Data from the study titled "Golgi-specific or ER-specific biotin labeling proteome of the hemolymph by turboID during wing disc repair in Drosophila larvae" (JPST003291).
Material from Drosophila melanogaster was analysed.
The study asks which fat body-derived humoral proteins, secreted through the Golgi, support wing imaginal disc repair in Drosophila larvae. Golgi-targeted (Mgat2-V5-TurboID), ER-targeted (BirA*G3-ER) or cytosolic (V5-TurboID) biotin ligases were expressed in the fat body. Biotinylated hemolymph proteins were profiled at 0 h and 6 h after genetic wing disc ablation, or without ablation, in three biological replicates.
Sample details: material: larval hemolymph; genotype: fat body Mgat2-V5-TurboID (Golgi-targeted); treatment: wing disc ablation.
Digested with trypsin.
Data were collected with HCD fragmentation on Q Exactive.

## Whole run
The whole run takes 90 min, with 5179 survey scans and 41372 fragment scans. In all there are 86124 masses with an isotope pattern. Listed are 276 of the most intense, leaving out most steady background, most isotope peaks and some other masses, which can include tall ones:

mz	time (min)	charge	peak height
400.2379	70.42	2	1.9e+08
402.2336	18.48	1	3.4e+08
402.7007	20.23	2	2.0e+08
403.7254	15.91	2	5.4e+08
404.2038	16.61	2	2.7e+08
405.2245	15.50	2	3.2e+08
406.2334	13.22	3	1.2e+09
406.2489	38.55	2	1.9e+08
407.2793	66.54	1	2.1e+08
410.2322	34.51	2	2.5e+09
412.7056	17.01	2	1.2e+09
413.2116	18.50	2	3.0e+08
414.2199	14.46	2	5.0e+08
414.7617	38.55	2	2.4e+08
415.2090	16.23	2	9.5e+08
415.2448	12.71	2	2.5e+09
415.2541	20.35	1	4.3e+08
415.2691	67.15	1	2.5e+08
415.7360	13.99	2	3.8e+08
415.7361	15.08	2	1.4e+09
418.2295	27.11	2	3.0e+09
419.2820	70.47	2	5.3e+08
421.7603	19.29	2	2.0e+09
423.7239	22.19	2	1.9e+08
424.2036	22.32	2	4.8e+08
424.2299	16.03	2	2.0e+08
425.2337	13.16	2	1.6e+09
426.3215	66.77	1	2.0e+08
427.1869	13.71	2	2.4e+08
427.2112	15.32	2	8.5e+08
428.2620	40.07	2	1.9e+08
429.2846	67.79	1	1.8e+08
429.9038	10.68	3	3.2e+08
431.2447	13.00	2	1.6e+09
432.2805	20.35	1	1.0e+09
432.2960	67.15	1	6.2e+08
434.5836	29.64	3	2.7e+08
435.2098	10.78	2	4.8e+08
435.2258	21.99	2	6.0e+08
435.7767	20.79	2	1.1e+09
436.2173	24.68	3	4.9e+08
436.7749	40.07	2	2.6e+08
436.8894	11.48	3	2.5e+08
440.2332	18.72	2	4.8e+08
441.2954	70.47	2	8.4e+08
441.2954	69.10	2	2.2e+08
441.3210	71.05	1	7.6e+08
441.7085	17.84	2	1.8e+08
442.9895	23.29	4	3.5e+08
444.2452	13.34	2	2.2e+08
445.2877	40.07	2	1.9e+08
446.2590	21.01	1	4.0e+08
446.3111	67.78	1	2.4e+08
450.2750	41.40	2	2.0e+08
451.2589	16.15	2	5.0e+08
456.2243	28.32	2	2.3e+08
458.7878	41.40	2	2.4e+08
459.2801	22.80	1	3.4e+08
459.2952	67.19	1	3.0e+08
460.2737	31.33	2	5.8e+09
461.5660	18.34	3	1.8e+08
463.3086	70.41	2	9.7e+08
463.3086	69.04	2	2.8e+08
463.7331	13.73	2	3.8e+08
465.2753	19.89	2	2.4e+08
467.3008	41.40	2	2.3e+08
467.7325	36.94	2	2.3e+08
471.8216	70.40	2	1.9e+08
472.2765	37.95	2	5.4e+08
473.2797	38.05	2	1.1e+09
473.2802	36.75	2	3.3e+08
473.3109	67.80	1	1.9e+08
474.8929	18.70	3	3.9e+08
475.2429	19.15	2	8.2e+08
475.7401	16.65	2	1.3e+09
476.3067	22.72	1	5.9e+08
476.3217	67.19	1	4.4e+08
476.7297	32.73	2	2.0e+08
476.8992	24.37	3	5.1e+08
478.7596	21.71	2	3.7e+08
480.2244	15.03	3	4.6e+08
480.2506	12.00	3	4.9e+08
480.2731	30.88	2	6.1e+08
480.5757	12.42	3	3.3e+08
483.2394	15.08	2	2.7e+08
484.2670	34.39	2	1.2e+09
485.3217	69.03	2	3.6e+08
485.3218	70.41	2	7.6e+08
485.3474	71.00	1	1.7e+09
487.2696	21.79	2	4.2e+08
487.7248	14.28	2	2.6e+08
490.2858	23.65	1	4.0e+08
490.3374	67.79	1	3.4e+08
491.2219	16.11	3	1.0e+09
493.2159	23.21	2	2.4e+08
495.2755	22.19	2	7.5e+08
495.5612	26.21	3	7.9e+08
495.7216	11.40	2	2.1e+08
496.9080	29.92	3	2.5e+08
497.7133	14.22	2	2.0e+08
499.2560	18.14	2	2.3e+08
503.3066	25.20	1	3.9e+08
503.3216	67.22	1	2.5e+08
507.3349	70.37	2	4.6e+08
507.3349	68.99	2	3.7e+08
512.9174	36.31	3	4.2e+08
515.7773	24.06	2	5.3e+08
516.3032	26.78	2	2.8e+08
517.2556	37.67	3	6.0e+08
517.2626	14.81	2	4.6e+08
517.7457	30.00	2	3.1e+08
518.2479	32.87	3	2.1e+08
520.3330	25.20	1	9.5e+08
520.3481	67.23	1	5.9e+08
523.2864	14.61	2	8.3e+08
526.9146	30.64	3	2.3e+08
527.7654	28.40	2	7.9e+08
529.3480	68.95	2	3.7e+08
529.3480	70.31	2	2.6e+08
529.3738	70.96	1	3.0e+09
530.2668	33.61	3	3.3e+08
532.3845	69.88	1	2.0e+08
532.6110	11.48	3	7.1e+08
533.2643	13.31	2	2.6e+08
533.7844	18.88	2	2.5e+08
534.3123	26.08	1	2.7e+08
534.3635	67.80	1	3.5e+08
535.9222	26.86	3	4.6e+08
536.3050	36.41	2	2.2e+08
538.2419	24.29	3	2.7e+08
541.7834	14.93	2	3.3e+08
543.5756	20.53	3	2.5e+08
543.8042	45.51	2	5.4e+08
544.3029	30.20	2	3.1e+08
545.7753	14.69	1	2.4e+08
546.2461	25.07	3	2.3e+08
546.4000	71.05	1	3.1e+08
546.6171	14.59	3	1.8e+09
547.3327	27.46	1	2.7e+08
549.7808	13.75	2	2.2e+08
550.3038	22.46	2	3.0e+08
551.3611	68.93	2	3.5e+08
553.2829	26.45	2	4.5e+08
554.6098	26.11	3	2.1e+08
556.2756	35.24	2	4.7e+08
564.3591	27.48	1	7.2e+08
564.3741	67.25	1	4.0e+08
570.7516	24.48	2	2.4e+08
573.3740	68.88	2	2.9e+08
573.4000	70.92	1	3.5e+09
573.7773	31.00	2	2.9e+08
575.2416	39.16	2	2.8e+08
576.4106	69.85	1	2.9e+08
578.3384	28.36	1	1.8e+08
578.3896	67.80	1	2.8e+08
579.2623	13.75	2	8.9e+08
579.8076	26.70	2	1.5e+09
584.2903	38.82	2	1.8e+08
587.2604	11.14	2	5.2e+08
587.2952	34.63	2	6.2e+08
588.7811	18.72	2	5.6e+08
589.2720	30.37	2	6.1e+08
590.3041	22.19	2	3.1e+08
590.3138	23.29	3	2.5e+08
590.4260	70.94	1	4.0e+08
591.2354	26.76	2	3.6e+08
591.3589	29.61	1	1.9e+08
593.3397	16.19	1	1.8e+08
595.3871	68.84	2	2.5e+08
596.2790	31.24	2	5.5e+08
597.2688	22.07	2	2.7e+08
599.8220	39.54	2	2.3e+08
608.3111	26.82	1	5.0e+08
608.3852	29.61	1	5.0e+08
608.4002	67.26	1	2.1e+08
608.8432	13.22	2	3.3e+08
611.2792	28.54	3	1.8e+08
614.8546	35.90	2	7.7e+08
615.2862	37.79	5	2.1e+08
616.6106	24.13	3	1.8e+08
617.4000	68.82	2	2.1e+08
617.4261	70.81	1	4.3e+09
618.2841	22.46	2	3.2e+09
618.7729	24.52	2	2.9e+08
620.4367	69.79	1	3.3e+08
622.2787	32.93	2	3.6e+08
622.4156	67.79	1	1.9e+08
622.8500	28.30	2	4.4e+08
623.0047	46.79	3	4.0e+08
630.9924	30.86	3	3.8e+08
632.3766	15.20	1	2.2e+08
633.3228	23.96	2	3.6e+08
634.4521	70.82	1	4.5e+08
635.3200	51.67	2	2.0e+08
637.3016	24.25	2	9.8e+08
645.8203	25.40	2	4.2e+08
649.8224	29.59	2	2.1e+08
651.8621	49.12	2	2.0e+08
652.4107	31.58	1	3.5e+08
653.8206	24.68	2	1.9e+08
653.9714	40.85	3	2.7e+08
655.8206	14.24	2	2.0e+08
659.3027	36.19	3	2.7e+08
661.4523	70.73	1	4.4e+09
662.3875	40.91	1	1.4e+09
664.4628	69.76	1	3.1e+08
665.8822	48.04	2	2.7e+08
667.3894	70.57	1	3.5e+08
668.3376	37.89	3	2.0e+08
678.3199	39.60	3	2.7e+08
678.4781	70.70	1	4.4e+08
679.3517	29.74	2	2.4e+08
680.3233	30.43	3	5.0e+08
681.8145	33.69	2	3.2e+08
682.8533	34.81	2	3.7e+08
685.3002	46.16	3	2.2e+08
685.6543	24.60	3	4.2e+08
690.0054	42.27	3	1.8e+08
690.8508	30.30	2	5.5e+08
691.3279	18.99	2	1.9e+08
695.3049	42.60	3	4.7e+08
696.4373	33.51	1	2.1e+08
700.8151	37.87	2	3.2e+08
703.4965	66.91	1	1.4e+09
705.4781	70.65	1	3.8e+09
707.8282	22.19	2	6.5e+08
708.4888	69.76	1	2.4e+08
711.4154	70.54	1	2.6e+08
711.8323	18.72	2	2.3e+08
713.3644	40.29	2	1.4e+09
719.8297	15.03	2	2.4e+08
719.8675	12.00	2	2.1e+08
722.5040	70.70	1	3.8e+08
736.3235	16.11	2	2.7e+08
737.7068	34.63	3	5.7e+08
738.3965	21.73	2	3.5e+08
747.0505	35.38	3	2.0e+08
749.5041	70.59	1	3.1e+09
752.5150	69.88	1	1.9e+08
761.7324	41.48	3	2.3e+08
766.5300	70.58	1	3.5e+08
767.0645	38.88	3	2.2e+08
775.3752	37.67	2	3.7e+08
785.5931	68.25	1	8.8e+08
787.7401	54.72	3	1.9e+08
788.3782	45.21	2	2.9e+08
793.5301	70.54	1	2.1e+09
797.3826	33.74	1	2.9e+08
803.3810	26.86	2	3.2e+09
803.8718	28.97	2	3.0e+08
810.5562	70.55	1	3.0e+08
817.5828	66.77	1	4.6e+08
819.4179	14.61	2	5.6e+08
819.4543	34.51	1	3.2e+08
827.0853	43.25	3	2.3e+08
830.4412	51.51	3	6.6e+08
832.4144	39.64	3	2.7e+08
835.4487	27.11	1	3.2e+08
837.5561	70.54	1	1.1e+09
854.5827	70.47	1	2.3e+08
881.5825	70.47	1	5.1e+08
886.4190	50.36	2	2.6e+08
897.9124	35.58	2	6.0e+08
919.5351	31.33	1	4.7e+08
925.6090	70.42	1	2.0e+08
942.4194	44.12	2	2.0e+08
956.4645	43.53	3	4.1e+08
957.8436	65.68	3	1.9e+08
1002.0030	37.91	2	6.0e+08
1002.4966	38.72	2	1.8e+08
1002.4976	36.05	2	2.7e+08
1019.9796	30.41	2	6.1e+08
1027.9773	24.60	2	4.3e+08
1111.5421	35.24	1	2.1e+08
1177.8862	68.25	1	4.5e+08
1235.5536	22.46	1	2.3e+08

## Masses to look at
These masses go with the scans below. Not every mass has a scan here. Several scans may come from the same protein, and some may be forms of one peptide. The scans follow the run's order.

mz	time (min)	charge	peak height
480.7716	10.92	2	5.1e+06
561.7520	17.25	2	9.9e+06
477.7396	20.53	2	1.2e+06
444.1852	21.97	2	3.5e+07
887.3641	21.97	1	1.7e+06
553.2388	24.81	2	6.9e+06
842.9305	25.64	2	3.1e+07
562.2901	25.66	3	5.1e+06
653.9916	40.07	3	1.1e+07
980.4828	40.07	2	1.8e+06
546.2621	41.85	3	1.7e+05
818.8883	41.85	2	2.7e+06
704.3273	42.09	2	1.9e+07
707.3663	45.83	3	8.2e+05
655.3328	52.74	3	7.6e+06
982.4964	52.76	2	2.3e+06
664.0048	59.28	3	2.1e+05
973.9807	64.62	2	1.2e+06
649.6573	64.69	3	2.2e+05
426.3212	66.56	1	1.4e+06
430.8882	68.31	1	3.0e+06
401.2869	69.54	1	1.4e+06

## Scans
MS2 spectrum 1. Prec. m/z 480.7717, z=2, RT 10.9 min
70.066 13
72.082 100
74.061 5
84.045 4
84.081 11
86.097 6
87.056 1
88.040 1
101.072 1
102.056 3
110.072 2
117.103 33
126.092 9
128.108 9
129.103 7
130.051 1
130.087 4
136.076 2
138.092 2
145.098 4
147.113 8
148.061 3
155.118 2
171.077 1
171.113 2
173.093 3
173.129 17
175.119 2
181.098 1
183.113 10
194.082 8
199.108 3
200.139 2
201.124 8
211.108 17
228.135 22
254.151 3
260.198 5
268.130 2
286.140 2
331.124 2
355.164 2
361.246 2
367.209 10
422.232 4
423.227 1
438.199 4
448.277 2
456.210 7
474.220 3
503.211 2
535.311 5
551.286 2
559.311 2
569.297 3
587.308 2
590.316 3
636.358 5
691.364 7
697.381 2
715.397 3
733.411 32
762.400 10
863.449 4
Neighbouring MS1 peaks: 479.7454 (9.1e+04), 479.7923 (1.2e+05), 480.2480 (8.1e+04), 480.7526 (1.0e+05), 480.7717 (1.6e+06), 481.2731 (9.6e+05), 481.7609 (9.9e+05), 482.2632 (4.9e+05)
Candidate: VQPTSSTIK, secure, 99%
Peak assignments: 70.066 is immonium P; 72.082 is immonium V; 74.061 is immonium T; 84.045 is immonium Q-NH3; 84.081 is immonium K-NH3; 86.097 is immonium L/I; 101.072 is immonium Q; 129.103 is y1-H2O; 130.087 is y1-NH3; 147.113 is y1; 171.113 is int. PT-CO; 181.098 is int. PT-H2O; 199.108 is int. PT; 200.139 is a2; 211.108 is b2-NH3; 228.135 is b2; 260.198 is y2; 268.130 is int. PTS-H2O; 286.140 is int. PTS; 361.246 is y3; 367.209 is y7^2; 422.232 is y8-H2O^2; 448.277 is y4; 474.220 is int. PTSST; 535.311 is y5; 587.308 is int. PTSSTI; 636.358 is y6; 715.397 is y7-H2O; 733.411 is y7

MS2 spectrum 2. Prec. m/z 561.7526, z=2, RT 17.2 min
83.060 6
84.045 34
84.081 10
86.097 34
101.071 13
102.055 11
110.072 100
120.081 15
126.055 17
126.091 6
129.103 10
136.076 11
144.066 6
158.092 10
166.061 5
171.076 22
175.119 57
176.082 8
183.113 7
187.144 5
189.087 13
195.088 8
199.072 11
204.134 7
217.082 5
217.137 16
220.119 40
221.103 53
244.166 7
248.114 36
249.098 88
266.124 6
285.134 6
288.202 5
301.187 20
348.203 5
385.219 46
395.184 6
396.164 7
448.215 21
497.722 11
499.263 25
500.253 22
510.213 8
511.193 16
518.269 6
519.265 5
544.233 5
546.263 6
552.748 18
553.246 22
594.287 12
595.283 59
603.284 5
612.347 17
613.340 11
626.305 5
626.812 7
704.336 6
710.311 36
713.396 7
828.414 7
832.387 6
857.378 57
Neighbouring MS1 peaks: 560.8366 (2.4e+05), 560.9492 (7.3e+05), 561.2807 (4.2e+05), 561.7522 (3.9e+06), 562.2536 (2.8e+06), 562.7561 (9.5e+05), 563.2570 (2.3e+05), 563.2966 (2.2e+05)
Candidate: QHFDFGTDR, secure, 99%
Peak assignments: 84.045 is immonium Q-NH3; 101.071 is a1; 110.072 is immonium H; 120.081 is immonium F; 158.092 is y1-NH3; 175.119 is y1; 189.087 is int. TD-CO; 199.072 is int. TD-H2O; 217.082 is int. TD; 248.114 is b2-H2O; 249.098 is b2-NH3; 266.124 is b2; 285.134 is int. HF; 395.184 is b3-H2O; 396.164 is b3-NH3; 448.215 is y4; 497.722 is y8^2; 510.213 is b4-H2O; 511.193 is b4-NH3; 552.748 is prec-H2O^2; 553.246 is prec-H2O^2 iso1; 595.283 is y5; 710.311 is y6; 857.378 is y7

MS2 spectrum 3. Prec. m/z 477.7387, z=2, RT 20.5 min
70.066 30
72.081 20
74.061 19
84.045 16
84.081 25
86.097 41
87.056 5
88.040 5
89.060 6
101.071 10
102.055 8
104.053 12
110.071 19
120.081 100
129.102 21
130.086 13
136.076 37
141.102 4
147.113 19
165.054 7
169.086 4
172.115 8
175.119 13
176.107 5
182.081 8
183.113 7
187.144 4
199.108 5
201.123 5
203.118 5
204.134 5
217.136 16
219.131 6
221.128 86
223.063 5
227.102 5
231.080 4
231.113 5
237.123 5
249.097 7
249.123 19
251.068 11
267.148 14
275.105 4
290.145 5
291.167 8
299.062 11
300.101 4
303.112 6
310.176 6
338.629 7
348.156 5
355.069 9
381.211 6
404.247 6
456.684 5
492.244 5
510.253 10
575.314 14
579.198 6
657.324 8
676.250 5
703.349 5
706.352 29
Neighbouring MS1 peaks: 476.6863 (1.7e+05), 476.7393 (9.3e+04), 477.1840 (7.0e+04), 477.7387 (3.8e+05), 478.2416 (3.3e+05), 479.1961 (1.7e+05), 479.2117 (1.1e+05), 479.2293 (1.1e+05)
Candidate: TFMGNLGSK, secure, 99%
Peak assignments: 74.061 is a1; 84.081 is immonium K-NH3; 86.097 is immonium L/I; 87.056 is immonium N; 104.053 is immonium M; 120.081 is immonium F; 129.102 is y1-H2O; 130.086 is y1-NH3; 147.113 is y1; 221.128 is a2; 231.113 is b2-H2O; 249.123 is b2; 291.167 is y3; 303.112 is int. MGN; 404.247 is y4; 575.314 is y6; 706.352 is y7

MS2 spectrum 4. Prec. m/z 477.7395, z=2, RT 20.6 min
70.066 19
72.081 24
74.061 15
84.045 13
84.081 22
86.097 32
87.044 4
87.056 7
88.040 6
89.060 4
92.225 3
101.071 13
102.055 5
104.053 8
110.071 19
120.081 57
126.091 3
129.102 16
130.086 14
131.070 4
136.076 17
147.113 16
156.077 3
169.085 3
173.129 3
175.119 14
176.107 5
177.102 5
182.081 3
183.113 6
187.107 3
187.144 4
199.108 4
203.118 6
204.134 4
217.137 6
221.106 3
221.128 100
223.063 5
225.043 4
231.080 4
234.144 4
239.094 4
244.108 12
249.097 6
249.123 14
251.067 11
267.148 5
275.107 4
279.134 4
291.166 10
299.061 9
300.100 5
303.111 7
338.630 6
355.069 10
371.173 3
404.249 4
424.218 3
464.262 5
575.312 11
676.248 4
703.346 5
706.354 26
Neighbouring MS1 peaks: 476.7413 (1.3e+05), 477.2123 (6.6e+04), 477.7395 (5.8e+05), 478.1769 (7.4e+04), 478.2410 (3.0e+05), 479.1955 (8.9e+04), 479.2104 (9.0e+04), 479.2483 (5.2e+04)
The same precursor as scan 3 and at about the same time. Shared peaks include scan 3's b2, y1, y3, y4, y6 and y7.
Candidate: TFMGNLGSK, secure, 99%
Peak assignments: 74.061 is a1; 84.081 is immonium K-NH3; 86.097 is immonium L/I; 87.056 is immonium N; 104.053 is immonium M; 120.081 is immonium F; 129.102 is y1-H2O; 130.086 is y1-NH3; 147.113 is y1; 221.128 is a2; 234.144 is y2; 249.123 is b2; 291.166 is y3; 303.111 is int. MGN; 404.249 is y4; 575.312 is y6; 706.354 is y7

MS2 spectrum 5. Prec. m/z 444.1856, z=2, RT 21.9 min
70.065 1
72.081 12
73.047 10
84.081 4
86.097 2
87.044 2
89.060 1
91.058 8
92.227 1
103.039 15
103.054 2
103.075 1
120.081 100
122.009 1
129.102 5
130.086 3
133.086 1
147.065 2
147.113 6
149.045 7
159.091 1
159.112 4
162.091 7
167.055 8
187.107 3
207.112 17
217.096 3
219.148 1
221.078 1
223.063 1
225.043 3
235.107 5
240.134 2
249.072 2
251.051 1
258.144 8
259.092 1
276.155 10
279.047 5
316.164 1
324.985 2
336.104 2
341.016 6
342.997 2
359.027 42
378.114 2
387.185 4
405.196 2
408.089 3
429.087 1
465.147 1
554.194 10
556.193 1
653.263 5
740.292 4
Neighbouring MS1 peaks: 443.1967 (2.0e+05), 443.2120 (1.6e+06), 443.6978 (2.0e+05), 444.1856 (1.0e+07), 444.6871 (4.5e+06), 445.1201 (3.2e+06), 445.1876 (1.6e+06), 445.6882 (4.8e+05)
Candidate: FSVC[+45.9877]EEK, probable, 90%
Peak assignments: 72.081 is immonium V; 84.081 is immonium K-NH3; 120.081 is immonium F; 129.102 is y1-H2O; 130.086 is y1-NH3; 147.113 is y1; 159.112 is int. SV-CO; 187.107 is int. SV; 207.112 is a2; 217.096 is b2-H2O; 221.078 is int. VC[+45.9877]-CO; 235.107 is b2; 249.072 is int. VC[+45.9877]; 251.051 is int. C[+45.9877]E-CO; 258.144 is y2-H2O; 259.092 is int. EE; 276.155 is y2; 279.047 is int. C[+45.9877]E; 316.164 is b3-H2O; 336.104 is int. SVC[+45.9877]; 378.114 is int. VC[+45.9877]E; 387.185 is y3-H2O; 405.196 is y3; 408.089 is int. C[+45.9877]EE; 465.147 is int. SVC[+45.9877]E; 554.194 is y4; 653.263 is y5; 740.292 is y6

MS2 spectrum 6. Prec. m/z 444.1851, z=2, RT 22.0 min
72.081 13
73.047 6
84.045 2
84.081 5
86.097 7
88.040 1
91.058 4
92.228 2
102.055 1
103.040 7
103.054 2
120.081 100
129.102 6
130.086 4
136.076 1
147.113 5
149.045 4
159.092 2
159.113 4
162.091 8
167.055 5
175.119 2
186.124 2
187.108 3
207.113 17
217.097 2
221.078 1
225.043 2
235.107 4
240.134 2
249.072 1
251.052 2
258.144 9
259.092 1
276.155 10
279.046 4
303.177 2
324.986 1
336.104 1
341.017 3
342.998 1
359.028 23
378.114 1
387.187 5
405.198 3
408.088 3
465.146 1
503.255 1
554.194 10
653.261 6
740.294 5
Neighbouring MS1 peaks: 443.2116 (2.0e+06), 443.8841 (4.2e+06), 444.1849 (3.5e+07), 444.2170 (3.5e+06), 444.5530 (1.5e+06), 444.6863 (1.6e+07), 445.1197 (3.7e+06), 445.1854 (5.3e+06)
Same precursor as scan 5 and at about the same time. Shared peaks include that scan's b2, y1, y2, y3, y4, y5 and y6.
Candidate: FSVC[+45.9877]EEK, probable, 90%
Peak assignments: 72.081 is immonium V; 84.045 is immonium E-H2O; 84.081 is immonium K-NH3; 102.055 is immonium E; 120.081 is immonium F; 129.102 is y1-H2O; 130.086 is y1-NH3; 147.113 is y1; 159.113 is int. SV-CO; 187.108 is int. SV; 207.113 is a2; 217.097 is b2-H2O; 221.078 is int. VC[+45.9877]-CO; 235.107 is b2; 249.072 is int. VC[+45.9877]; 251.052 is int. C[+45.9877]E-CO; 258.144 is y2-H2O; 259.092 is int. EE; 276.155 is y2; 279.046 is int. C[+45.9877]E; 336.104 is int. SVC[+45.9877]; 378.114 is int. VC[+45.9877]E; 387.187 is y3-H2O; 405.198 is y3; 408.088 is int. C[+45.9877]EE; 465.146 is int. SVC[+45.9877]E; 554.194 is y4; 653.261 is y5; 740.294 is y6

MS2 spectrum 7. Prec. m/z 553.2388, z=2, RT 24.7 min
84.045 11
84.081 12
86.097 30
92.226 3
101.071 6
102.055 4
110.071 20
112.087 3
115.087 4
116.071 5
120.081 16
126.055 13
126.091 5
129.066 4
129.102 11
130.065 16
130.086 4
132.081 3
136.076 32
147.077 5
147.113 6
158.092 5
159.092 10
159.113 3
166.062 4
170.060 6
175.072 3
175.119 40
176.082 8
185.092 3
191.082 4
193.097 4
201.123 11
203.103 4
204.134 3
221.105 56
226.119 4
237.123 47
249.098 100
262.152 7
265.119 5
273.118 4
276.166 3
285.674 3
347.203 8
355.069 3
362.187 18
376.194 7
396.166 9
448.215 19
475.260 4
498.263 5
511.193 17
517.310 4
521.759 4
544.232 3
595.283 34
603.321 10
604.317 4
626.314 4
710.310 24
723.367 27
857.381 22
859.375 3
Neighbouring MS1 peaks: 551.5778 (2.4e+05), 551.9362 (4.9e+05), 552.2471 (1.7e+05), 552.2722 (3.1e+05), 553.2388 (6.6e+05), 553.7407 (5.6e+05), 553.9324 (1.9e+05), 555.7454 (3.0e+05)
Against scan 2, the neutral mass is about 17.03 Da lighter. The peaks in common include scan 2's y1, y4, y5, y6 and y7. Shifted by that mass: scan 2's b2 to 249.098.
Candidate: [-17.0265]-QHFDFGTDR, secure, 99%
Peak assignments: 84.045 is a1; 101.071 is immonium Q; 110.071 is immonium H; 112.087 is immonium R-NH3; 120.081 is immonium F; 158.092 is y1-NH3; 175.119 is y1; 221.105 is a2; 249.098 is b2; 273.118 is y2-NH3; 396.166 is b3; 448.215 is y4; 511.193 is b4; 544.232 is prec-H2O^2; 595.283 is y5; 710.310 is y6; 857.381 is y7

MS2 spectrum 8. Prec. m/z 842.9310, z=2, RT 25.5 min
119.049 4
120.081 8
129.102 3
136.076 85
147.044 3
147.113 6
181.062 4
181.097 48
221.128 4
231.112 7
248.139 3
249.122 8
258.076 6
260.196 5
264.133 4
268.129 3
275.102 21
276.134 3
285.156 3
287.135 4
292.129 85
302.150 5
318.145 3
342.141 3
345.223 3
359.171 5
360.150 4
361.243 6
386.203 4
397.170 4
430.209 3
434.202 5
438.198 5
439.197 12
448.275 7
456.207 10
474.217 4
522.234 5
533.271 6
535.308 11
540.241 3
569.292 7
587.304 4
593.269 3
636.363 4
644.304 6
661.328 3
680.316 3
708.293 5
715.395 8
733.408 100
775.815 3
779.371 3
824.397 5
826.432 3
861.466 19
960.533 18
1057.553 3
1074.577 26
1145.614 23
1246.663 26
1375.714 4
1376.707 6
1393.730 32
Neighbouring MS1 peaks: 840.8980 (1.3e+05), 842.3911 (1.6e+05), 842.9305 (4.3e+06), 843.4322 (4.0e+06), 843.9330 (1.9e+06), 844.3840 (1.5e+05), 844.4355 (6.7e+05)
Compared with scan 1, this peptide measures about 724.32 Da heavier. Recurring here: scan 1's y1, y2, y3, y4, y5 and y7.
Candidate: YQFTANVQPTSSTIK, secure, 99%
Peak assignments: 120.081 is immonium F; 129.102 is y1-H2O; 136.076 is immonium Y; 147.113 is y1; 221.128 is int. FT-CO; 231.112 is int. FT-H2O; 248.139 is int. QF-CO; 249.122 is int. FT; 260.196 is y2; 264.133 is a2; 275.102 is b2-NH3; 276.134 is int. QF; 285.156 is int. ANV; 287.135 is int. TAN; 292.129 is b2; 361.243 is y3; 386.203 is int. TANV; 434.202 is int. FTAN; 439.197 is b3; 448.275 is y4; 474.217 is int. PTSST; 522.234 is b4-H2O; 535.308 is y5; 540.241 is b4; 587.304 is int. PTSSTI; 593.269 is b5-H2O; 708.293 is b6-NH3; 715.395 is y7-H2O; 733.408 is y7; 824.397 is b7; 861.466 is y8; 960.533 is y9; 1057.553 is y10-NH3; 1074.577 is y10; 1145.614 is y11; 1246.663 is y12; 1375.714 is y13-H2O; 1376.707 is y13-NH3; 1393.730 is y13

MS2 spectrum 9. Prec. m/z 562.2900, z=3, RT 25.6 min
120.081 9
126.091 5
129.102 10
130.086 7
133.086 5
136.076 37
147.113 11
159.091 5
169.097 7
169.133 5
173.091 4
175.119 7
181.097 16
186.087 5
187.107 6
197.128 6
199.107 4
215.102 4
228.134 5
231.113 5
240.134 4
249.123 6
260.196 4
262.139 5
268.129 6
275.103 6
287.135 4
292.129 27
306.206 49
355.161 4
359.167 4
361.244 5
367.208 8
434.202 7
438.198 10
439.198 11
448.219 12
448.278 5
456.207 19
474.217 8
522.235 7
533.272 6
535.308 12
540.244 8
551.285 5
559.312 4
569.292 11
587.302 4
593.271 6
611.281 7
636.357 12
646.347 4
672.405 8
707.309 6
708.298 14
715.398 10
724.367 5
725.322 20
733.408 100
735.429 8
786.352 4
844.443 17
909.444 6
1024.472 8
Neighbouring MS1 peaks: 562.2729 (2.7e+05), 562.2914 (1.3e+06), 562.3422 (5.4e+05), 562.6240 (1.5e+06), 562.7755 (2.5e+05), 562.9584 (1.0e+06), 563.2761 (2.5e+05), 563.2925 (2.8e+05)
Same neutral mass as scan 8, in a different charge state and at about the same time. The peaks in common include scan 8's b3, b4, y1, y2, y3, y4, y5 and y7.
Candidate: YQFTANVQPTSSTIK, secure, 99%
Peak assignments: 120.081 is immonium F; 129.102 is y1-H2O; 130.086 is y1-NH3; 136.076 is immonium Y; 147.113 is y1; 173.091 is int. TA; 181.097 is int. PT-H2O; 186.087 is int. AN; 199.107 is int. PT; 228.134 is int. VQ; 231.113 is int. FT-H2O; 249.123 is int. FT; 260.196 is y2; 275.103 is b2-NH3; 287.135 is int. TAN; 292.129 is b2; 361.244 is y3; 367.208 is y7^2; 434.202 is int. FTAN; 439.198 is b3; 448.219 is int. QFTA; 448.278 is y4; 474.217 is int. PTSST; 522.235 is b4-H2O; 535.308 is y5; 540.244 is b4; 587.302 is int. PTSSTI; 593.271 is b5-H2O; 611.281 is b5; 636.357 is y6; 707.309 is b6-H2O; 708.298 is b6-NH3; 715.398 is y7-H2O; 725.322 is b6; 733.408 is y7; 844.443 is y8-NH3

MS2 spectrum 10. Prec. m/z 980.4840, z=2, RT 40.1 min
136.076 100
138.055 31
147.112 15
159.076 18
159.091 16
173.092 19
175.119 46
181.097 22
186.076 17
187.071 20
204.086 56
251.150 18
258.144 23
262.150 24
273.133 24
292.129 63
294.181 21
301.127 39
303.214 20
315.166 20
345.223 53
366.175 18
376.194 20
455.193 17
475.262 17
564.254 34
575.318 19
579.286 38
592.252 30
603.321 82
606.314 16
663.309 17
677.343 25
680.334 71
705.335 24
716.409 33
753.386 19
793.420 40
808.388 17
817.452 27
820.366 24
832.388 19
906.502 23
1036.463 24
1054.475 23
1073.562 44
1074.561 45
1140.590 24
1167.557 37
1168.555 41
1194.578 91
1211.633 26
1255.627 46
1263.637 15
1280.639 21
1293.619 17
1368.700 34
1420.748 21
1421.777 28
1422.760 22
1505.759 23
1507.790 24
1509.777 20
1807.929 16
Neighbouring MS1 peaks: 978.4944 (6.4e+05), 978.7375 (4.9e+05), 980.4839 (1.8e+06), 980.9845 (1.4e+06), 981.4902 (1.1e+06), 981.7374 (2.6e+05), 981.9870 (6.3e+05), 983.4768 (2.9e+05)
Candidate: YQYHLDSFIITGNNFK, secure, 99%
Peak assignments: 136.076 is immonium Y; 147.112 is y1; 292.129 is b2; 294.181 is y2; 366.175 is int. HLD; 455.193 is b3; 564.254 is a4; 579.286 is y5; 592.252 is b4; 663.309 is y6-NH3; 677.343 is a5; 680.334 is y6; 705.335 is b5; 753.386 is y13^2; 793.420 is y7; 820.366 is b6; 906.502 is y8; 1036.463 is b8-H2O; 1054.475 is b8; 1140.590 is y10; 1167.557 is b9; 1168.555 is b9 iso1; 1255.627 is y11; 1280.639 is b10; 1368.700 is y12; 1505.759 is y13

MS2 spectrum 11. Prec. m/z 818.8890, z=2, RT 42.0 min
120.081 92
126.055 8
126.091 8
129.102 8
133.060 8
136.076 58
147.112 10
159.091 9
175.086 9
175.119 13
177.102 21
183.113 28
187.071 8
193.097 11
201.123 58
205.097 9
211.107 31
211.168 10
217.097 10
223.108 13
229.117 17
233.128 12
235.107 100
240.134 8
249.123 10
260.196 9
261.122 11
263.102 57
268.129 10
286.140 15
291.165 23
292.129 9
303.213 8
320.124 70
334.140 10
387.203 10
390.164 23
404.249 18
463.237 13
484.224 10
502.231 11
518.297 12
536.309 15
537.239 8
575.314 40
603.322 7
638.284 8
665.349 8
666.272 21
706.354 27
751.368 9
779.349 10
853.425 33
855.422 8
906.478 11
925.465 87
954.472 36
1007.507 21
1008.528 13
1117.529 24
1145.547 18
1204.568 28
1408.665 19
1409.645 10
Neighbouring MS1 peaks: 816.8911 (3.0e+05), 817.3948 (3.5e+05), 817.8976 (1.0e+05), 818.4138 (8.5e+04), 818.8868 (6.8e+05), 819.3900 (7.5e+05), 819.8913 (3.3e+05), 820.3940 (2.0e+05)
Against scan 4, the neutral mass is about 682.30 Da heavier. The peaks in common include that scan's y1, y3, y4, y6 and y7.
Candidate: EVGFSYTFMGNLGSK, secure, 99%
Peak assignments: 120.081 is immonium F; 129.102 is y1-H2O; 136.076 is immonium Y; 147.112 is y1; 177.102 is int. GF-CO; 201.123 is a2; 205.097 is int. GF; 211.107 is b2-H2O; 217.097 is int. FS-H2O; 229.117 is b2; 235.107 is int. FS; 249.123 is int. TF; 268.129 is b3-H2O; 286.140 is b3; 291.165 is y3; 292.129 is int. GFS; 404.249 is y4; 502.231 is b5-H2O; 518.297 is y5; 575.314 is y6; 706.354 is y7; 853.425 is y8; 954.472 is y9; 1117.529 is y10; 1204.568 is y11; 1408.665 is y13

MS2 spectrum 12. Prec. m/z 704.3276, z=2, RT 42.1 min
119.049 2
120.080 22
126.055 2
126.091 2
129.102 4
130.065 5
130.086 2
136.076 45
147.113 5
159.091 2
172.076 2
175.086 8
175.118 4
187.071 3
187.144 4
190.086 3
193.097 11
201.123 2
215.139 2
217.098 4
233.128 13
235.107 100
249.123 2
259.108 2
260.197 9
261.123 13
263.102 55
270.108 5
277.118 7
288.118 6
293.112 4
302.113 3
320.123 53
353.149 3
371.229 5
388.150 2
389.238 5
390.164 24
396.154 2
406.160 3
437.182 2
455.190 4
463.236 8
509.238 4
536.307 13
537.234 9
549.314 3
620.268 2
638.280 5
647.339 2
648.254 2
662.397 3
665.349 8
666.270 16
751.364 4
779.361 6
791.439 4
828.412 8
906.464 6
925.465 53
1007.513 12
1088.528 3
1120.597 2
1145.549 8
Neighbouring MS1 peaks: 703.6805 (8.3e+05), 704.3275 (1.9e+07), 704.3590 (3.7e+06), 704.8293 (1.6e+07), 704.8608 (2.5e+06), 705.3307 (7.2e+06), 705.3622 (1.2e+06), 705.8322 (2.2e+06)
Candidate: DFGYPYEFELK, secure, 99%
Peak assignments: 120.080 is immonium F; 129.102 is y1-H2O; 130.086 is y1-NH3; 136.076 is immonium Y; 147.113 is y1; 233.128 is int. YP-CO; 235.107 is a2; 249.123 is int. EF-CO; 259.108 is int. EF-H2O; 260.197 is y2; 261.123 is int. YP; 263.102 is b2; 277.118 is int. EF; 293.112 is int. YE; 302.113 is b3-H2O; 320.123 is b3; 371.229 is y3-H2O; 388.150 is int. EFE-H2O; 389.238 is y3; 390.164 is int. PYE; 406.160 is int. EFE; 463.236 is y7^2; 536.307 is y4; 537.234 is int. PYEF; 647.339 is y5-H2O; 665.349 is y5; 779.361 is int. PYEFEL; 828.412 is y6; 925.465 is y7; 1088.528 is y8; 1145.549 is y9

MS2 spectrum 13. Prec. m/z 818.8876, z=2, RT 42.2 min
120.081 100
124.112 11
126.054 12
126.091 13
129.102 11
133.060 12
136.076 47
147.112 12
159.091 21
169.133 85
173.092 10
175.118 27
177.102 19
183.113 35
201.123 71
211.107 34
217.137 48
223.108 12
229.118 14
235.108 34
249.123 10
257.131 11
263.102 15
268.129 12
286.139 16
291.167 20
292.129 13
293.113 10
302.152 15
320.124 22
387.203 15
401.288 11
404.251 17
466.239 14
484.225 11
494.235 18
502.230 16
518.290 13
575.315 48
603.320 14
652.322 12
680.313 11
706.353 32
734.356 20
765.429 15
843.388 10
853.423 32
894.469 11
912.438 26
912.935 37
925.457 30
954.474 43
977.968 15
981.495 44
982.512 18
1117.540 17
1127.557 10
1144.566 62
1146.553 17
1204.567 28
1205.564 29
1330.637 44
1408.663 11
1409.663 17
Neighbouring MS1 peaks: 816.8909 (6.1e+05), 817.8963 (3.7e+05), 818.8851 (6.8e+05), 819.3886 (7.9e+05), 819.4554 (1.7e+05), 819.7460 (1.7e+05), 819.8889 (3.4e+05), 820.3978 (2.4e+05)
Same precursor as scan 11 and at about the same time. Recurring here: scan 11's y5, y6, y7, y8, y9, y10, y11 and y13.
Candidate: EVGFSYTFMGNLGSK, secure, 99%
Peak assignments: 120.081 is immonium F; 129.102 is y1-H2O; 136.076 is immonium Y; 147.112 is y1; 201.123 is a2; 211.107 is b2-H2O; 229.118 is b2; 268.129 is b3-H2O; 286.139 is b3; 291.167 is y3; 292.129 is int. GFS; 404.251 is y4; 502.230 is b5-H2O; 518.290 is y5; 575.315 is y6; 706.353 is y7; 853.423 is y8; 954.474 is y9; 1117.540 is y10; 1204.567 is y11; 1205.564 is y11 iso1; 1408.663 is y13; 1409.663 is y13 iso1

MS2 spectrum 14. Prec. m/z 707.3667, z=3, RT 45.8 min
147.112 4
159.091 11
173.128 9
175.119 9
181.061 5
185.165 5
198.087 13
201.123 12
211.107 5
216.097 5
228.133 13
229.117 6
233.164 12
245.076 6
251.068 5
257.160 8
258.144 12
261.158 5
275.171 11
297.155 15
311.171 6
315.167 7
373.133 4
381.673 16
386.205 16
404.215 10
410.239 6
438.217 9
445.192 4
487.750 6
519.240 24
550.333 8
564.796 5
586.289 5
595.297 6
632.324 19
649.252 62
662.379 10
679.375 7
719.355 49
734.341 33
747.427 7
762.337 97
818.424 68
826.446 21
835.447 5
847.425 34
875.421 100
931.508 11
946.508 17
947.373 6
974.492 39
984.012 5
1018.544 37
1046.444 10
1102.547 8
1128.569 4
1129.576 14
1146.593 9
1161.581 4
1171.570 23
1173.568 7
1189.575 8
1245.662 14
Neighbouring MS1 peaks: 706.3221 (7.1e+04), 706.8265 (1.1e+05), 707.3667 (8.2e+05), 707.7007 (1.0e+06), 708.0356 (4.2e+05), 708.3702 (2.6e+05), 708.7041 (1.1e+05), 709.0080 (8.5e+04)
Candidate: RQC[+45.9877]TNLIVQSIVSIDEQK, probable, 90%
Peak assignments: 147.112 is y1; 173.128 is int. SI-CO; 198.087 is int. TN-H2O; 201.123 is int. SI; 216.097 is int. TN; 228.133 is int. NL; 229.117 is int. ID; 245.076 is int. DE; 257.160 is y2-H2O; 258.144 is y2-NH3; 275.171 is y2; 297.155 is int. VQS-H2O; 315.167 is int. VQS; 373.133 is int. DEQ; 381.673 is b6^2; 386.205 is y3-H2O; 404.215 is y3; 438.217 is b7^2; 445.192 is int. SIDE; 487.750 is b8^2; 519.240 is y4; 564.796 is y10-H2O^2; 586.289 is b10-H2O^2; 595.297 is b10^2; 632.324 is y5; 649.252 is b5; 719.355 is y6; 734.341 is a6; 762.337 is b6; 818.424 is y7; 835.447 is y15-NH3^2; 847.425 is a7; 875.421 is b7; 931.508 is y8; 974.492 is b8; 1018.544 is y9; 1102.547 is b9; 1129.576 is y10-NH3; 1146.593 is y10; 1161.581 is a10; 1171.570 is b10-H2O; 1189.575 is b10; 1245.662 is y11

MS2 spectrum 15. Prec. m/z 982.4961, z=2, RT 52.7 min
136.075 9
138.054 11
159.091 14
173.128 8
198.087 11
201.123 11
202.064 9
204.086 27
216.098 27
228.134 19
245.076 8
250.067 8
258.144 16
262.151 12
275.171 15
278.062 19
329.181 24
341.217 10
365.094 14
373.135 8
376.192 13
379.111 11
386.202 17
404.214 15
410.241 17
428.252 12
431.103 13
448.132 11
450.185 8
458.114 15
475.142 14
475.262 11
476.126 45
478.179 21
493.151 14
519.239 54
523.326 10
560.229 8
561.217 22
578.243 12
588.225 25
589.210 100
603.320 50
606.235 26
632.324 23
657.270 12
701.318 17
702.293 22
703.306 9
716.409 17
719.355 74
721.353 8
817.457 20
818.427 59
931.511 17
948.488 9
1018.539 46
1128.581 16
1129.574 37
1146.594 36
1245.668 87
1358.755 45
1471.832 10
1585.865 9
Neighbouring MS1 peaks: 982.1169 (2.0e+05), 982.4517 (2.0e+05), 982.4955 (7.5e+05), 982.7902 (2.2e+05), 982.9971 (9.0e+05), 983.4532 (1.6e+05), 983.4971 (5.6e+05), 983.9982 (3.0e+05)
Against scan 14, the neutral mass is about 156.10 Da lighter. Shared peaks include scan 14's y4, y5, y6, y7, y8, y9, y10 and y11. Shifted by that mass: that scan's b5 to 493.151 (b4 here), b6 to 606.235 (b5 here).
Candidate: QC[+45.9877]TNLIVQSIVSIDEQK, probable, 90%
Peak assignments: 173.128 is int. SI-CO; 198.087 is int. TN-H2O; 201.123 is int. SI; 216.098 is int. TN; 228.134 is int. NL; 245.076 is int. DE; 250.067 is a2; 258.144 is y2-NH3; 275.171 is y2; 278.062 is b2; 329.181 is int. TNL; 341.217 is int. NLI; 365.094 is int. C[+45.9877]TN; 373.135 is int. DEQ; 379.111 is b3; 386.202 is y3-H2O; 404.214 is y3; 428.252 is int. IVQS; 475.142 is b4-H2O; 476.126 is b4-NH3; 478.179 is int. C[+45.9877]TNL; 493.151 is b4; 519.239 is y4; 578.243 is a5; 588.225 is b5-H2O; 589.210 is b5-NH3; 606.235 is b5; 632.324 is y5; 701.318 is b6-H2O; 702.293 is b6-NH3; 719.355 is y6; 818.427 is y7; 931.511 is y8; 1018.539 is y9; 1128.581 is y10-H2O; 1129.574 is y10-NH3; 1146.594 is y10; 1245.668 is y11; 1358.755 is y12; 1471.832 is y13; 1585.865 is y14

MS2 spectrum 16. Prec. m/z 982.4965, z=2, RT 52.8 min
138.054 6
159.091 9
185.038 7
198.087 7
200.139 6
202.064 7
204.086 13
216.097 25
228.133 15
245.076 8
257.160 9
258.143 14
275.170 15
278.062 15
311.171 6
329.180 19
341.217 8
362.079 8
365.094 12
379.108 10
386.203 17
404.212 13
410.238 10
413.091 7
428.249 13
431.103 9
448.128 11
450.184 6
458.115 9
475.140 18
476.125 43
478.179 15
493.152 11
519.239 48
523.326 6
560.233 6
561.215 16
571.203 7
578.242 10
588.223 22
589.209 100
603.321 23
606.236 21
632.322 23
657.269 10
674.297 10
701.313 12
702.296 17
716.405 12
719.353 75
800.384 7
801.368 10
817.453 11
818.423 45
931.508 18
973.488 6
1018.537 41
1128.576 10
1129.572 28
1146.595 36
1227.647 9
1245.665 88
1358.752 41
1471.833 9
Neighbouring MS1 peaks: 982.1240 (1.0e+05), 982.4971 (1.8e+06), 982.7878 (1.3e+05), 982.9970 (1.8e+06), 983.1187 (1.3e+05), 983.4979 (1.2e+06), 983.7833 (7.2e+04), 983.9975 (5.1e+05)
The same precursor as scan 15 and at about the same time. Shared peaks include that scan's y6, y7, y8, y9, y10, y11, y12 and y13.
Candidate: QC[+45.9877]TNLIVQSIVSIDEQK, probable, 90%
Peak assignments: 198.087 is int. TN-H2O; 200.139 is int. NL-CO; 216.097 is int. TN; 228.133 is int. NL; 245.076 is int. DE; 257.160 is y2-H2O; 258.143 is y2-NH3; 275.170 is y2; 278.062 is b2; 311.171 is int. TNL-H2O; 329.180 is int. TNL; 341.217 is int. NLI; 362.079 is b3-NH3; 365.094 is int. C[+45.9877]TN; 379.108 is b3; 386.203 is y3-H2O; 404.212 is y3; 428.249 is int. IVQS; 475.140 is b4-H2O; 476.125 is b4-NH3; 478.179 is int. C[+45.9877]TNL; 493.152 is b4; 519.239 is y4; 578.242 is a5; 588.223 is b5-H2O; 589.209 is b5-NH3; 606.236 is b5; 632.322 is y5; 701.313 is b6-H2O; 702.296 is b6-NH3; 719.353 is y6; 800.384 is b7-H2O; 801.368 is b7-NH3; 818.423 is y7; 931.508 is y8; 973.488 is prec-H2O^2; 1018.537 is y9; 1129.572 is y10-NH3; 1146.595 is y10; 1245.665 is y11; 1358.752 is y12; 1471.833 is y13

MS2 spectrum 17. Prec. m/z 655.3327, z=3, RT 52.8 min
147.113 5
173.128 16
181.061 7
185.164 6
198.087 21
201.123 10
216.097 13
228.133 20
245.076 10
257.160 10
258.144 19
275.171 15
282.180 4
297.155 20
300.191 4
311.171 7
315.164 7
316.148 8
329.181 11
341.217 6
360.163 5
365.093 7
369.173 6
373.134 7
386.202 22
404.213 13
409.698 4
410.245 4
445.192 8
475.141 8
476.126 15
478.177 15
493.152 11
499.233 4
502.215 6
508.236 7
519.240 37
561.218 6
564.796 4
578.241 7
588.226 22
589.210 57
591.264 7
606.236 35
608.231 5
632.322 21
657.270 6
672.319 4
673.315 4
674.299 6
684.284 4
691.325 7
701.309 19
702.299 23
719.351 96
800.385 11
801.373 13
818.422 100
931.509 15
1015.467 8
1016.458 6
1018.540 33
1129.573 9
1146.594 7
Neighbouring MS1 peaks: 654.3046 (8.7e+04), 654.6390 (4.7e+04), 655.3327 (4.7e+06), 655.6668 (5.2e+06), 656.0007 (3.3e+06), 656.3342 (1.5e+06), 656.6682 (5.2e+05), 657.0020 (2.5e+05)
The same neutral mass as scan 15, in a different charge state and at about the same time. The peaks in common include scan 15's y3, y4, y5, y6, y7, y8, y9 and y10.
Candidate: QC[+45.9877]TNLIVQSIVSIDEQK, probable, 90%
Peak assignments: 147.113 is y1; 173.128 is int. SI-CO; 198.087 is int. TN-H2O; 201.123 is int. SI; 216.097 is int. TN; 228.133 is int. NL; 245.076 is int. DE; 257.160 is y2-H2O; 258.144 is y2-NH3; 275.171 is y2; 282.180 is int. SIV-H2O; 297.155 is int. VQS-H2O; 300.191 is int. SIV; 311.171 is int. TNL-H2O; 315.164 is int. VQS; 316.148 is int. SID; 329.181 is int. TNL; 341.217 is int. NLI; 365.093 is int. C[+45.9877]TN; 373.134 is int. DEQ; 386.202 is y3-H2O; 404.213 is y3; 445.192 is int. SIDE; 475.141 is b4-H2O; 476.126 is b4-NH3; 478.177 is int. C[+45.9877]TNL; 493.152 is b4; 502.215 is y4-NH3; 519.240 is y4; 564.796 is y10-H2O^2; 578.241 is a5; 588.226 is b5-H2O; 589.210 is b5-NH3; 606.236 is b5; 632.322 is y5; 701.309 is b6-H2O; 702.299 is b6-NH3; 719.351 is y6; 818.422 is y7; 931.509 is y8; 1015.467 is b9-H2O; 1016.458 is b9-NH3; 1018.540 is y9; 1129.573 is y10-NH3; 1146.594 is y10

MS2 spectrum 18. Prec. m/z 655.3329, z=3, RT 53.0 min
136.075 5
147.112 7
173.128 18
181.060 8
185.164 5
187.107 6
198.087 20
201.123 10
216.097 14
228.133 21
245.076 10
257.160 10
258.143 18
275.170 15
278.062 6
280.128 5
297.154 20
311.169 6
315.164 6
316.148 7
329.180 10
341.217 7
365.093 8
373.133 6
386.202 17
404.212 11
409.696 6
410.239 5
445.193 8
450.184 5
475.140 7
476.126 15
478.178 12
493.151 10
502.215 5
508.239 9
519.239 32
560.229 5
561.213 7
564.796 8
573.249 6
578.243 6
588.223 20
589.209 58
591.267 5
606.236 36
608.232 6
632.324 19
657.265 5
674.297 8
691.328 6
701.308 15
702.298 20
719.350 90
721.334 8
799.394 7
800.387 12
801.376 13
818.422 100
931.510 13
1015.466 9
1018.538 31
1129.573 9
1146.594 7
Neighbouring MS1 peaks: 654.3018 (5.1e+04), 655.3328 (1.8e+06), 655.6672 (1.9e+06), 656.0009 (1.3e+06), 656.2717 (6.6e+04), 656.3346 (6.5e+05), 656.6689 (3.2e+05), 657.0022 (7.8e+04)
Same precursor as scan 17 and at about the same time. Shared peaks include that scan's y3, y4, y5, y6, y7, y8, y9 and y10.
Candidate: QC[+45.9877]TNLIVQSIVSIDEQK, probable, 90%
Peak assignments: 147.112 is y1; 173.128 is int. SI-CO; 187.107 is int. VS; 198.087 is int. TN-H2O; 201.123 is int. SI; 216.097 is int. TN; 228.133 is int. NL; 245.076 is int. DE; 257.160 is y2-H2O; 258.143 is y2-NH3; 275.170 is y2; 278.062 is b2; 297.154 is int. VQS-H2O; 311.169 is int. TNL-H2O; 315.164 is int. VQS; 316.148 is int. SID; 329.180 is int. TNL; 341.217 is int. NLI; 365.093 is int. C[+45.9877]TN; 373.133 is int. DEQ; 386.202 is y3-H2O; 404.212 is y3; 445.193 is int. SIDE; 475.140 is b4-H2O; 476.126 is b4-NH3; 478.178 is int. C[+45.9877]TNL; 493.151 is b4; 502.215 is y4-NH3; 519.239 is y4; 564.796 is y10-H2O^2; 578.243 is a5; 588.223 is b5-H2O; 589.209 is b5-NH3; 606.236 is b5; 632.324 is y5; 701.308 is b6-H2O; 702.298 is b6-NH3; 719.350 is y6; 818.422 is y7; 931.510 is y8; 1015.466 is b9-H2O; 1018.538 is y9; 1129.573 is y10-NH3; 1146.594 is y10

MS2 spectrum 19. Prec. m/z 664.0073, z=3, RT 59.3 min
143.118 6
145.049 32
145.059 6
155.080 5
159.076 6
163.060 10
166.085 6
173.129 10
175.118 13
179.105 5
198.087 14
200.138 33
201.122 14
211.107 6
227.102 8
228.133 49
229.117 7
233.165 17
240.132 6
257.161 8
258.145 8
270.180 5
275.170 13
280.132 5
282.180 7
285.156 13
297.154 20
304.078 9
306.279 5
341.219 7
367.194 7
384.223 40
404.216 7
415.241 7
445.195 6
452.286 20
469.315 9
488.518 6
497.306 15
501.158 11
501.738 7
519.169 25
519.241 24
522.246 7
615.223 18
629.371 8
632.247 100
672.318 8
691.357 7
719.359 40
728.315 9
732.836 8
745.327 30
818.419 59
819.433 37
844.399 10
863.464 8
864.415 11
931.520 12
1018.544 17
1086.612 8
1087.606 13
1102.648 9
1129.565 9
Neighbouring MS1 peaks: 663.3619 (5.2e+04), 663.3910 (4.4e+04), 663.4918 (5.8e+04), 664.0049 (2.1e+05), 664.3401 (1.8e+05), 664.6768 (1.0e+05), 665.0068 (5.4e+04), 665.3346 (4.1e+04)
Candidate: [+26.0157]-QC[+45.9877]TNLIVQSIVSIDEQK, uncertain, 40%
Peak assignments: 155.080 is b1; 173.129 is int. SI-CO; 200.138 is int. NL-CO; 201.122 is int. SI; 228.133 is int. NL; 229.117 is int. ID; 257.161 is y2-H2O; 258.145 is y2-NH3; 275.170 is y2; 304.078 is b2; 341.219 is int. NLI; 404.216 is y3; 445.195 is int. SIDE; 501.158 is b4-H2O; 519.169 is b4; 519.241 is y4; 615.223 is b5-NH3; 632.247 is b5; 719.359 is y6; 728.315 is b6-NH3; 745.327 is b6; 818.419 is y7; 844.399 is b7; 931.520 is y8; 1018.544 is y9; 1129.565 is y10-NH3

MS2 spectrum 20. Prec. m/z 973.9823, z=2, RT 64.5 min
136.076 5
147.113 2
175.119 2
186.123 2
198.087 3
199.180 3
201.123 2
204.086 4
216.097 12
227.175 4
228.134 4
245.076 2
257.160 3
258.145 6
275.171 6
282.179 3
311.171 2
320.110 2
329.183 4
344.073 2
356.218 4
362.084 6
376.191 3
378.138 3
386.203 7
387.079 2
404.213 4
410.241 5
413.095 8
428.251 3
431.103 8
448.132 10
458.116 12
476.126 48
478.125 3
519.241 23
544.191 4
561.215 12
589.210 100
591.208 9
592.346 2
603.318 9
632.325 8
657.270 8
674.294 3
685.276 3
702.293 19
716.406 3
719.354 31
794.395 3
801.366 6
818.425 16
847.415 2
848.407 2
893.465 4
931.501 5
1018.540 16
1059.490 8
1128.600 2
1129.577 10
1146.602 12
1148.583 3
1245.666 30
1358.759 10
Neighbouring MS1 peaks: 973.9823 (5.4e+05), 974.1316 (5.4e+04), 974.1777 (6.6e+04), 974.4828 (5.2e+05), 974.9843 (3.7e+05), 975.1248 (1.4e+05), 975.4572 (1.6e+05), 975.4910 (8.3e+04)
Relative to scan 17, the neutral mass is about 17.03 Da lighter. The peaks in common include that scan's y3, y4, y5, y6, y7, y8, y9 and y10. Shifted by that mass: scan 17's b4 to 476.126, b5 to 589.210.
Candidate: [-17.0265]-QC[+45.9877]TNLIVQSIVSIDEQK, probable, 90%
Peak assignments: 147.113 is y1; 198.087 is int. TN-H2O; 199.180 is int. LI-CO; 201.123 is int. SI; 216.097 is int. TN; 227.175 is int. LI; 228.134 is int. NL; 245.076 is int. DE; 257.160 is y2-H2O; 258.145 is y2-NH3; 275.171 is y2; 311.171 is int. TNL-H2O; 329.183 is int. TNL; 344.073 is b3-H2O; 362.084 is b3; 386.203 is y3-H2O; 404.213 is y3; 428.251 is int. IVQS; 448.132 is a4; 458.116 is b4-H2O; 476.126 is b4; 519.241 is y4; 561.215 is a5; 589.210 is b5; 632.325 is y5; 702.293 is b6; 719.354 is y6; 801.366 is b7; 818.425 is y7; 931.501 is y8; 1018.540 is y9; 1128.600 is y10-H2O; 1129.577 is y10-NH3; 1146.602 is y10; 1245.666 is y11; 1358.759 is y12

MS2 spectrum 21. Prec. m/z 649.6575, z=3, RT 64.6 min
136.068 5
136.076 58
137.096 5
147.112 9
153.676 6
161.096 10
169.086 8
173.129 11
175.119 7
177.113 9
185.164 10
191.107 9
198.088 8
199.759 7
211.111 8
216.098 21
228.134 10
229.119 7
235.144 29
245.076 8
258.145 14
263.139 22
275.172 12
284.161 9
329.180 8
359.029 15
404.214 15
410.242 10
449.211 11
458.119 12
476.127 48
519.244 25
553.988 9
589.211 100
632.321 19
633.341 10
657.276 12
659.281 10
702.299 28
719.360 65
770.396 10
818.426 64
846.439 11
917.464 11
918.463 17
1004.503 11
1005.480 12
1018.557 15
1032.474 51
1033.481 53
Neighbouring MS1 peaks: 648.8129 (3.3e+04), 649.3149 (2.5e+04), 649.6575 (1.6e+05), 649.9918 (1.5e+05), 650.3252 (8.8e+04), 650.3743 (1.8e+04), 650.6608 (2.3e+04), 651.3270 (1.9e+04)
Same neutral mass as scan 20, in a different charge state and at about the same time. The peaks in common include that scan's y1, y2, y3, y4, y5, y6, y7 and y9.
Candidate: [-17.0265]-QC[+45.9877]TNLIVQSIVSIDEQK, probable, 90%
Peak assignments: 147.112 is y1; 198.088 is int. TN-H2O; 216.098 is int. TN; 228.134 is int. NL; 229.119 is int. ID; 245.076 is int. DE; 258.145 is y2-NH3; 275.172 is y2; 329.180 is int. TNL; 404.214 is y3; 458.119 is b4-H2O; 476.127 is b4; 519.244 is y4; 589.211 is b5; 632.321 is y5; 702.299 is b6; 719.360 is y6; 818.426 is y7; 918.463 is y16^2; 1018.557 is y9

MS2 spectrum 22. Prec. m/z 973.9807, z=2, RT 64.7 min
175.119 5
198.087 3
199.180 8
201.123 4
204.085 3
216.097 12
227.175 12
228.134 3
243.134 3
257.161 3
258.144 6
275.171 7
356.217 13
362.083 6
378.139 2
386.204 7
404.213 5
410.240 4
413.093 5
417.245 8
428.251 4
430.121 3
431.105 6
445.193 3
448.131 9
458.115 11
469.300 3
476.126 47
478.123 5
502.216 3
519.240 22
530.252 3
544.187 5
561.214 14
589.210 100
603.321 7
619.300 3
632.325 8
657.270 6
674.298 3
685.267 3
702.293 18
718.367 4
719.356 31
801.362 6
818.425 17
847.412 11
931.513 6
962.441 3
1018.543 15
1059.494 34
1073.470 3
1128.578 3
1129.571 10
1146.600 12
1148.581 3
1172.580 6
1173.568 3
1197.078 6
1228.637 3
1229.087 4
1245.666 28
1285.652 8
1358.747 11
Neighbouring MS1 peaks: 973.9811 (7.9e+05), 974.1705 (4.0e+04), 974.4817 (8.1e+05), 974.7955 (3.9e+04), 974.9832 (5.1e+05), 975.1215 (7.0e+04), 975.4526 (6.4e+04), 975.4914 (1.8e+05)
Same precursor as scan 20 and at about the same time. The peaks in common include scan 20's y5, y6, y7, y8, y9, y10, y11 and y12.
Candidate: [-17.0265]-QC[+45.9877]TNLIVQSIVSIDEQK, probable, 90%
Peak assignments: 198.087 is int. TN-H2O; 199.180 is int. LI-CO; 201.123 is int. SI; 216.097 is int. TN; 227.175 is int. LI; 228.134 is int. NL; 257.161 is y2-H2O; 258.144 is y2-NH3; 275.171 is y2; 362.083 is b3; 386.204 is y3-H2O; 404.213 is y3; 428.251 is int. IVQS; 445.193 is int. SIDE; 448.131 is a4; 458.115 is b4-H2O; 476.126 is b4; 502.216 is y4-NH3; 519.240 is y4; 561.214 is a5; 589.210 is b5; 632.325 is y5; 674.298 is a6; 685.267 is b6-NH3; 702.293 is b6; 719.356 is y6; 801.362 is b7; 818.425 is y7; 931.513 is y8; 1018.543 is y9; 1128.578 is y10-H2O; 1129.571 is y10-NH3; 1146.600 is y10; 1228.637 is y11-NH3; 1245.666 is y11; 1358.747 is y12

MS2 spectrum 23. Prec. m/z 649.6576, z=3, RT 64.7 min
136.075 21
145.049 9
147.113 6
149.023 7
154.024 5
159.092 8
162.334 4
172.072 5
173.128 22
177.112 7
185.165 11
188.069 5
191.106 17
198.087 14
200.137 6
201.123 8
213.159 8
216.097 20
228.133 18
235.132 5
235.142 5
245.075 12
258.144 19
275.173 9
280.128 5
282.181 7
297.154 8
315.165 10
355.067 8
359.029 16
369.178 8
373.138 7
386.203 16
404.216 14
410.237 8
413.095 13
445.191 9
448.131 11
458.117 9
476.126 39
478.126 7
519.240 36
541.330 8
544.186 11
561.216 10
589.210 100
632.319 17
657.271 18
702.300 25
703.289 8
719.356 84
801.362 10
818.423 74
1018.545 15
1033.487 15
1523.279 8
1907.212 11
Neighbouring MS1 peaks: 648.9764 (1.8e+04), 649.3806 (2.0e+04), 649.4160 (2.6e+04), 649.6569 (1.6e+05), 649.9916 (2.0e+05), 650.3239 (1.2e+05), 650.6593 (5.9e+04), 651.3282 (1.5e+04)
Same precursor as scan 21 and at about the same time. Recurring here: that scan's y1, y2, y3, y4, y5, y6, y7 and y9.
Candidate: [-17.0265]-QC[+45.9877]TNLIVQSIVSIDEQK, probable, 90%
Peak assignments: 147.113 is y1; 173.128 is int. SI-CO; 185.165 is int. IV-CO; 198.087 is int. TN-H2O; 200.137 is int. NL-CO; 201.123 is int. SI; 213.159 is int. IV; 216.097 is int. TN; 228.133 is int. NL; 245.075 is int. DE; 258.144 is y2-NH3; 275.173 is y2; 297.154 is int. VQS-H2O; 315.165 is int. VQS; 373.138 is int. DEQ; 386.203 is y3-H2O; 404.216 is y3; 445.191 is int. SIDE; 448.131 is a4; 458.117 is b4-H2O; 476.126 is b4; 519.240 is y4; 561.216 is a5; 589.210 is b5; 632.319 is y5; 702.300 is b6; 719.356 is y6; 801.362 is b7; 818.423 is y7; 1018.545 is y9

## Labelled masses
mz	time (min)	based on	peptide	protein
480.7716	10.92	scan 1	VQPTSSTIK	apolpp
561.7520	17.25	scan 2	QHFDFGTDR	apolpp
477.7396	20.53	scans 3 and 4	TFMGNLGSK	apolpp
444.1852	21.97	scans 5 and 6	FSVC[+45.9877]EEK	apolpp
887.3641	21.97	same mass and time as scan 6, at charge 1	FSVC[+45.9877]EEK	apolpp
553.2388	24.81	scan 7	[-17.0265]-QHFDFGTDR	apolpp
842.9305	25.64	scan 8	YQFTANVQPTSSTIK	apolpp
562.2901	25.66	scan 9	YQFTANVQPTSSTIK	apolpp
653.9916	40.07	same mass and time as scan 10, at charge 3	YQYHLDSFIITGNNFK	apolpp
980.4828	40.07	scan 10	YQYHLDSFIITGNNFK	apolpp
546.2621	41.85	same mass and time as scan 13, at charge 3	EVGFSYTFMGNLGSK	apolpp
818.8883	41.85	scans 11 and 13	EVGFSYTFMGNLGSK	apolpp
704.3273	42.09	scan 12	DFGYPYEFELK	apolpp
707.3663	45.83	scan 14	RQC[+45.9877]TNLIVQSIVSIDEQK	apolpp
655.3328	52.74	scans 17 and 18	QC[+45.9877]TNLIVQSIVSIDEQK	apolpp
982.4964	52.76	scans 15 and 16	QC[+45.9877]TNLIVQSIVSIDEQK	apolpp
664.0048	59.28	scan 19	[+26.0157]-QC[+45.9877]TNLIVQSIVSIDEQK (only a guess)	apolpp, if the peptide is right
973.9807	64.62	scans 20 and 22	[-17.0265]-QC[+45.9877]TNLIVQSIVSIDEQK	apolpp
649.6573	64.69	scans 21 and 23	[-17.0265]-QC[+45.9877]TNLIVQSIVSIDEQK	apolpp
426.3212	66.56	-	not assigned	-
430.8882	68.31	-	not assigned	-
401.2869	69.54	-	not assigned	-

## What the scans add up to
- Scans 1, 2, 3, 4, 5, 6, 7, 8, 9, 10, 11, 12, 13, 14, 15, 16, 17, 18, 20, 21, 22 and 23: 10 peptides of Apolipophorins (apolpp, Q9V496). These scans cover residues 2005-2028, 2045-2069, 2085-2095 and 2105-2135 of its 3351 residues. Scan 19 may belong here too.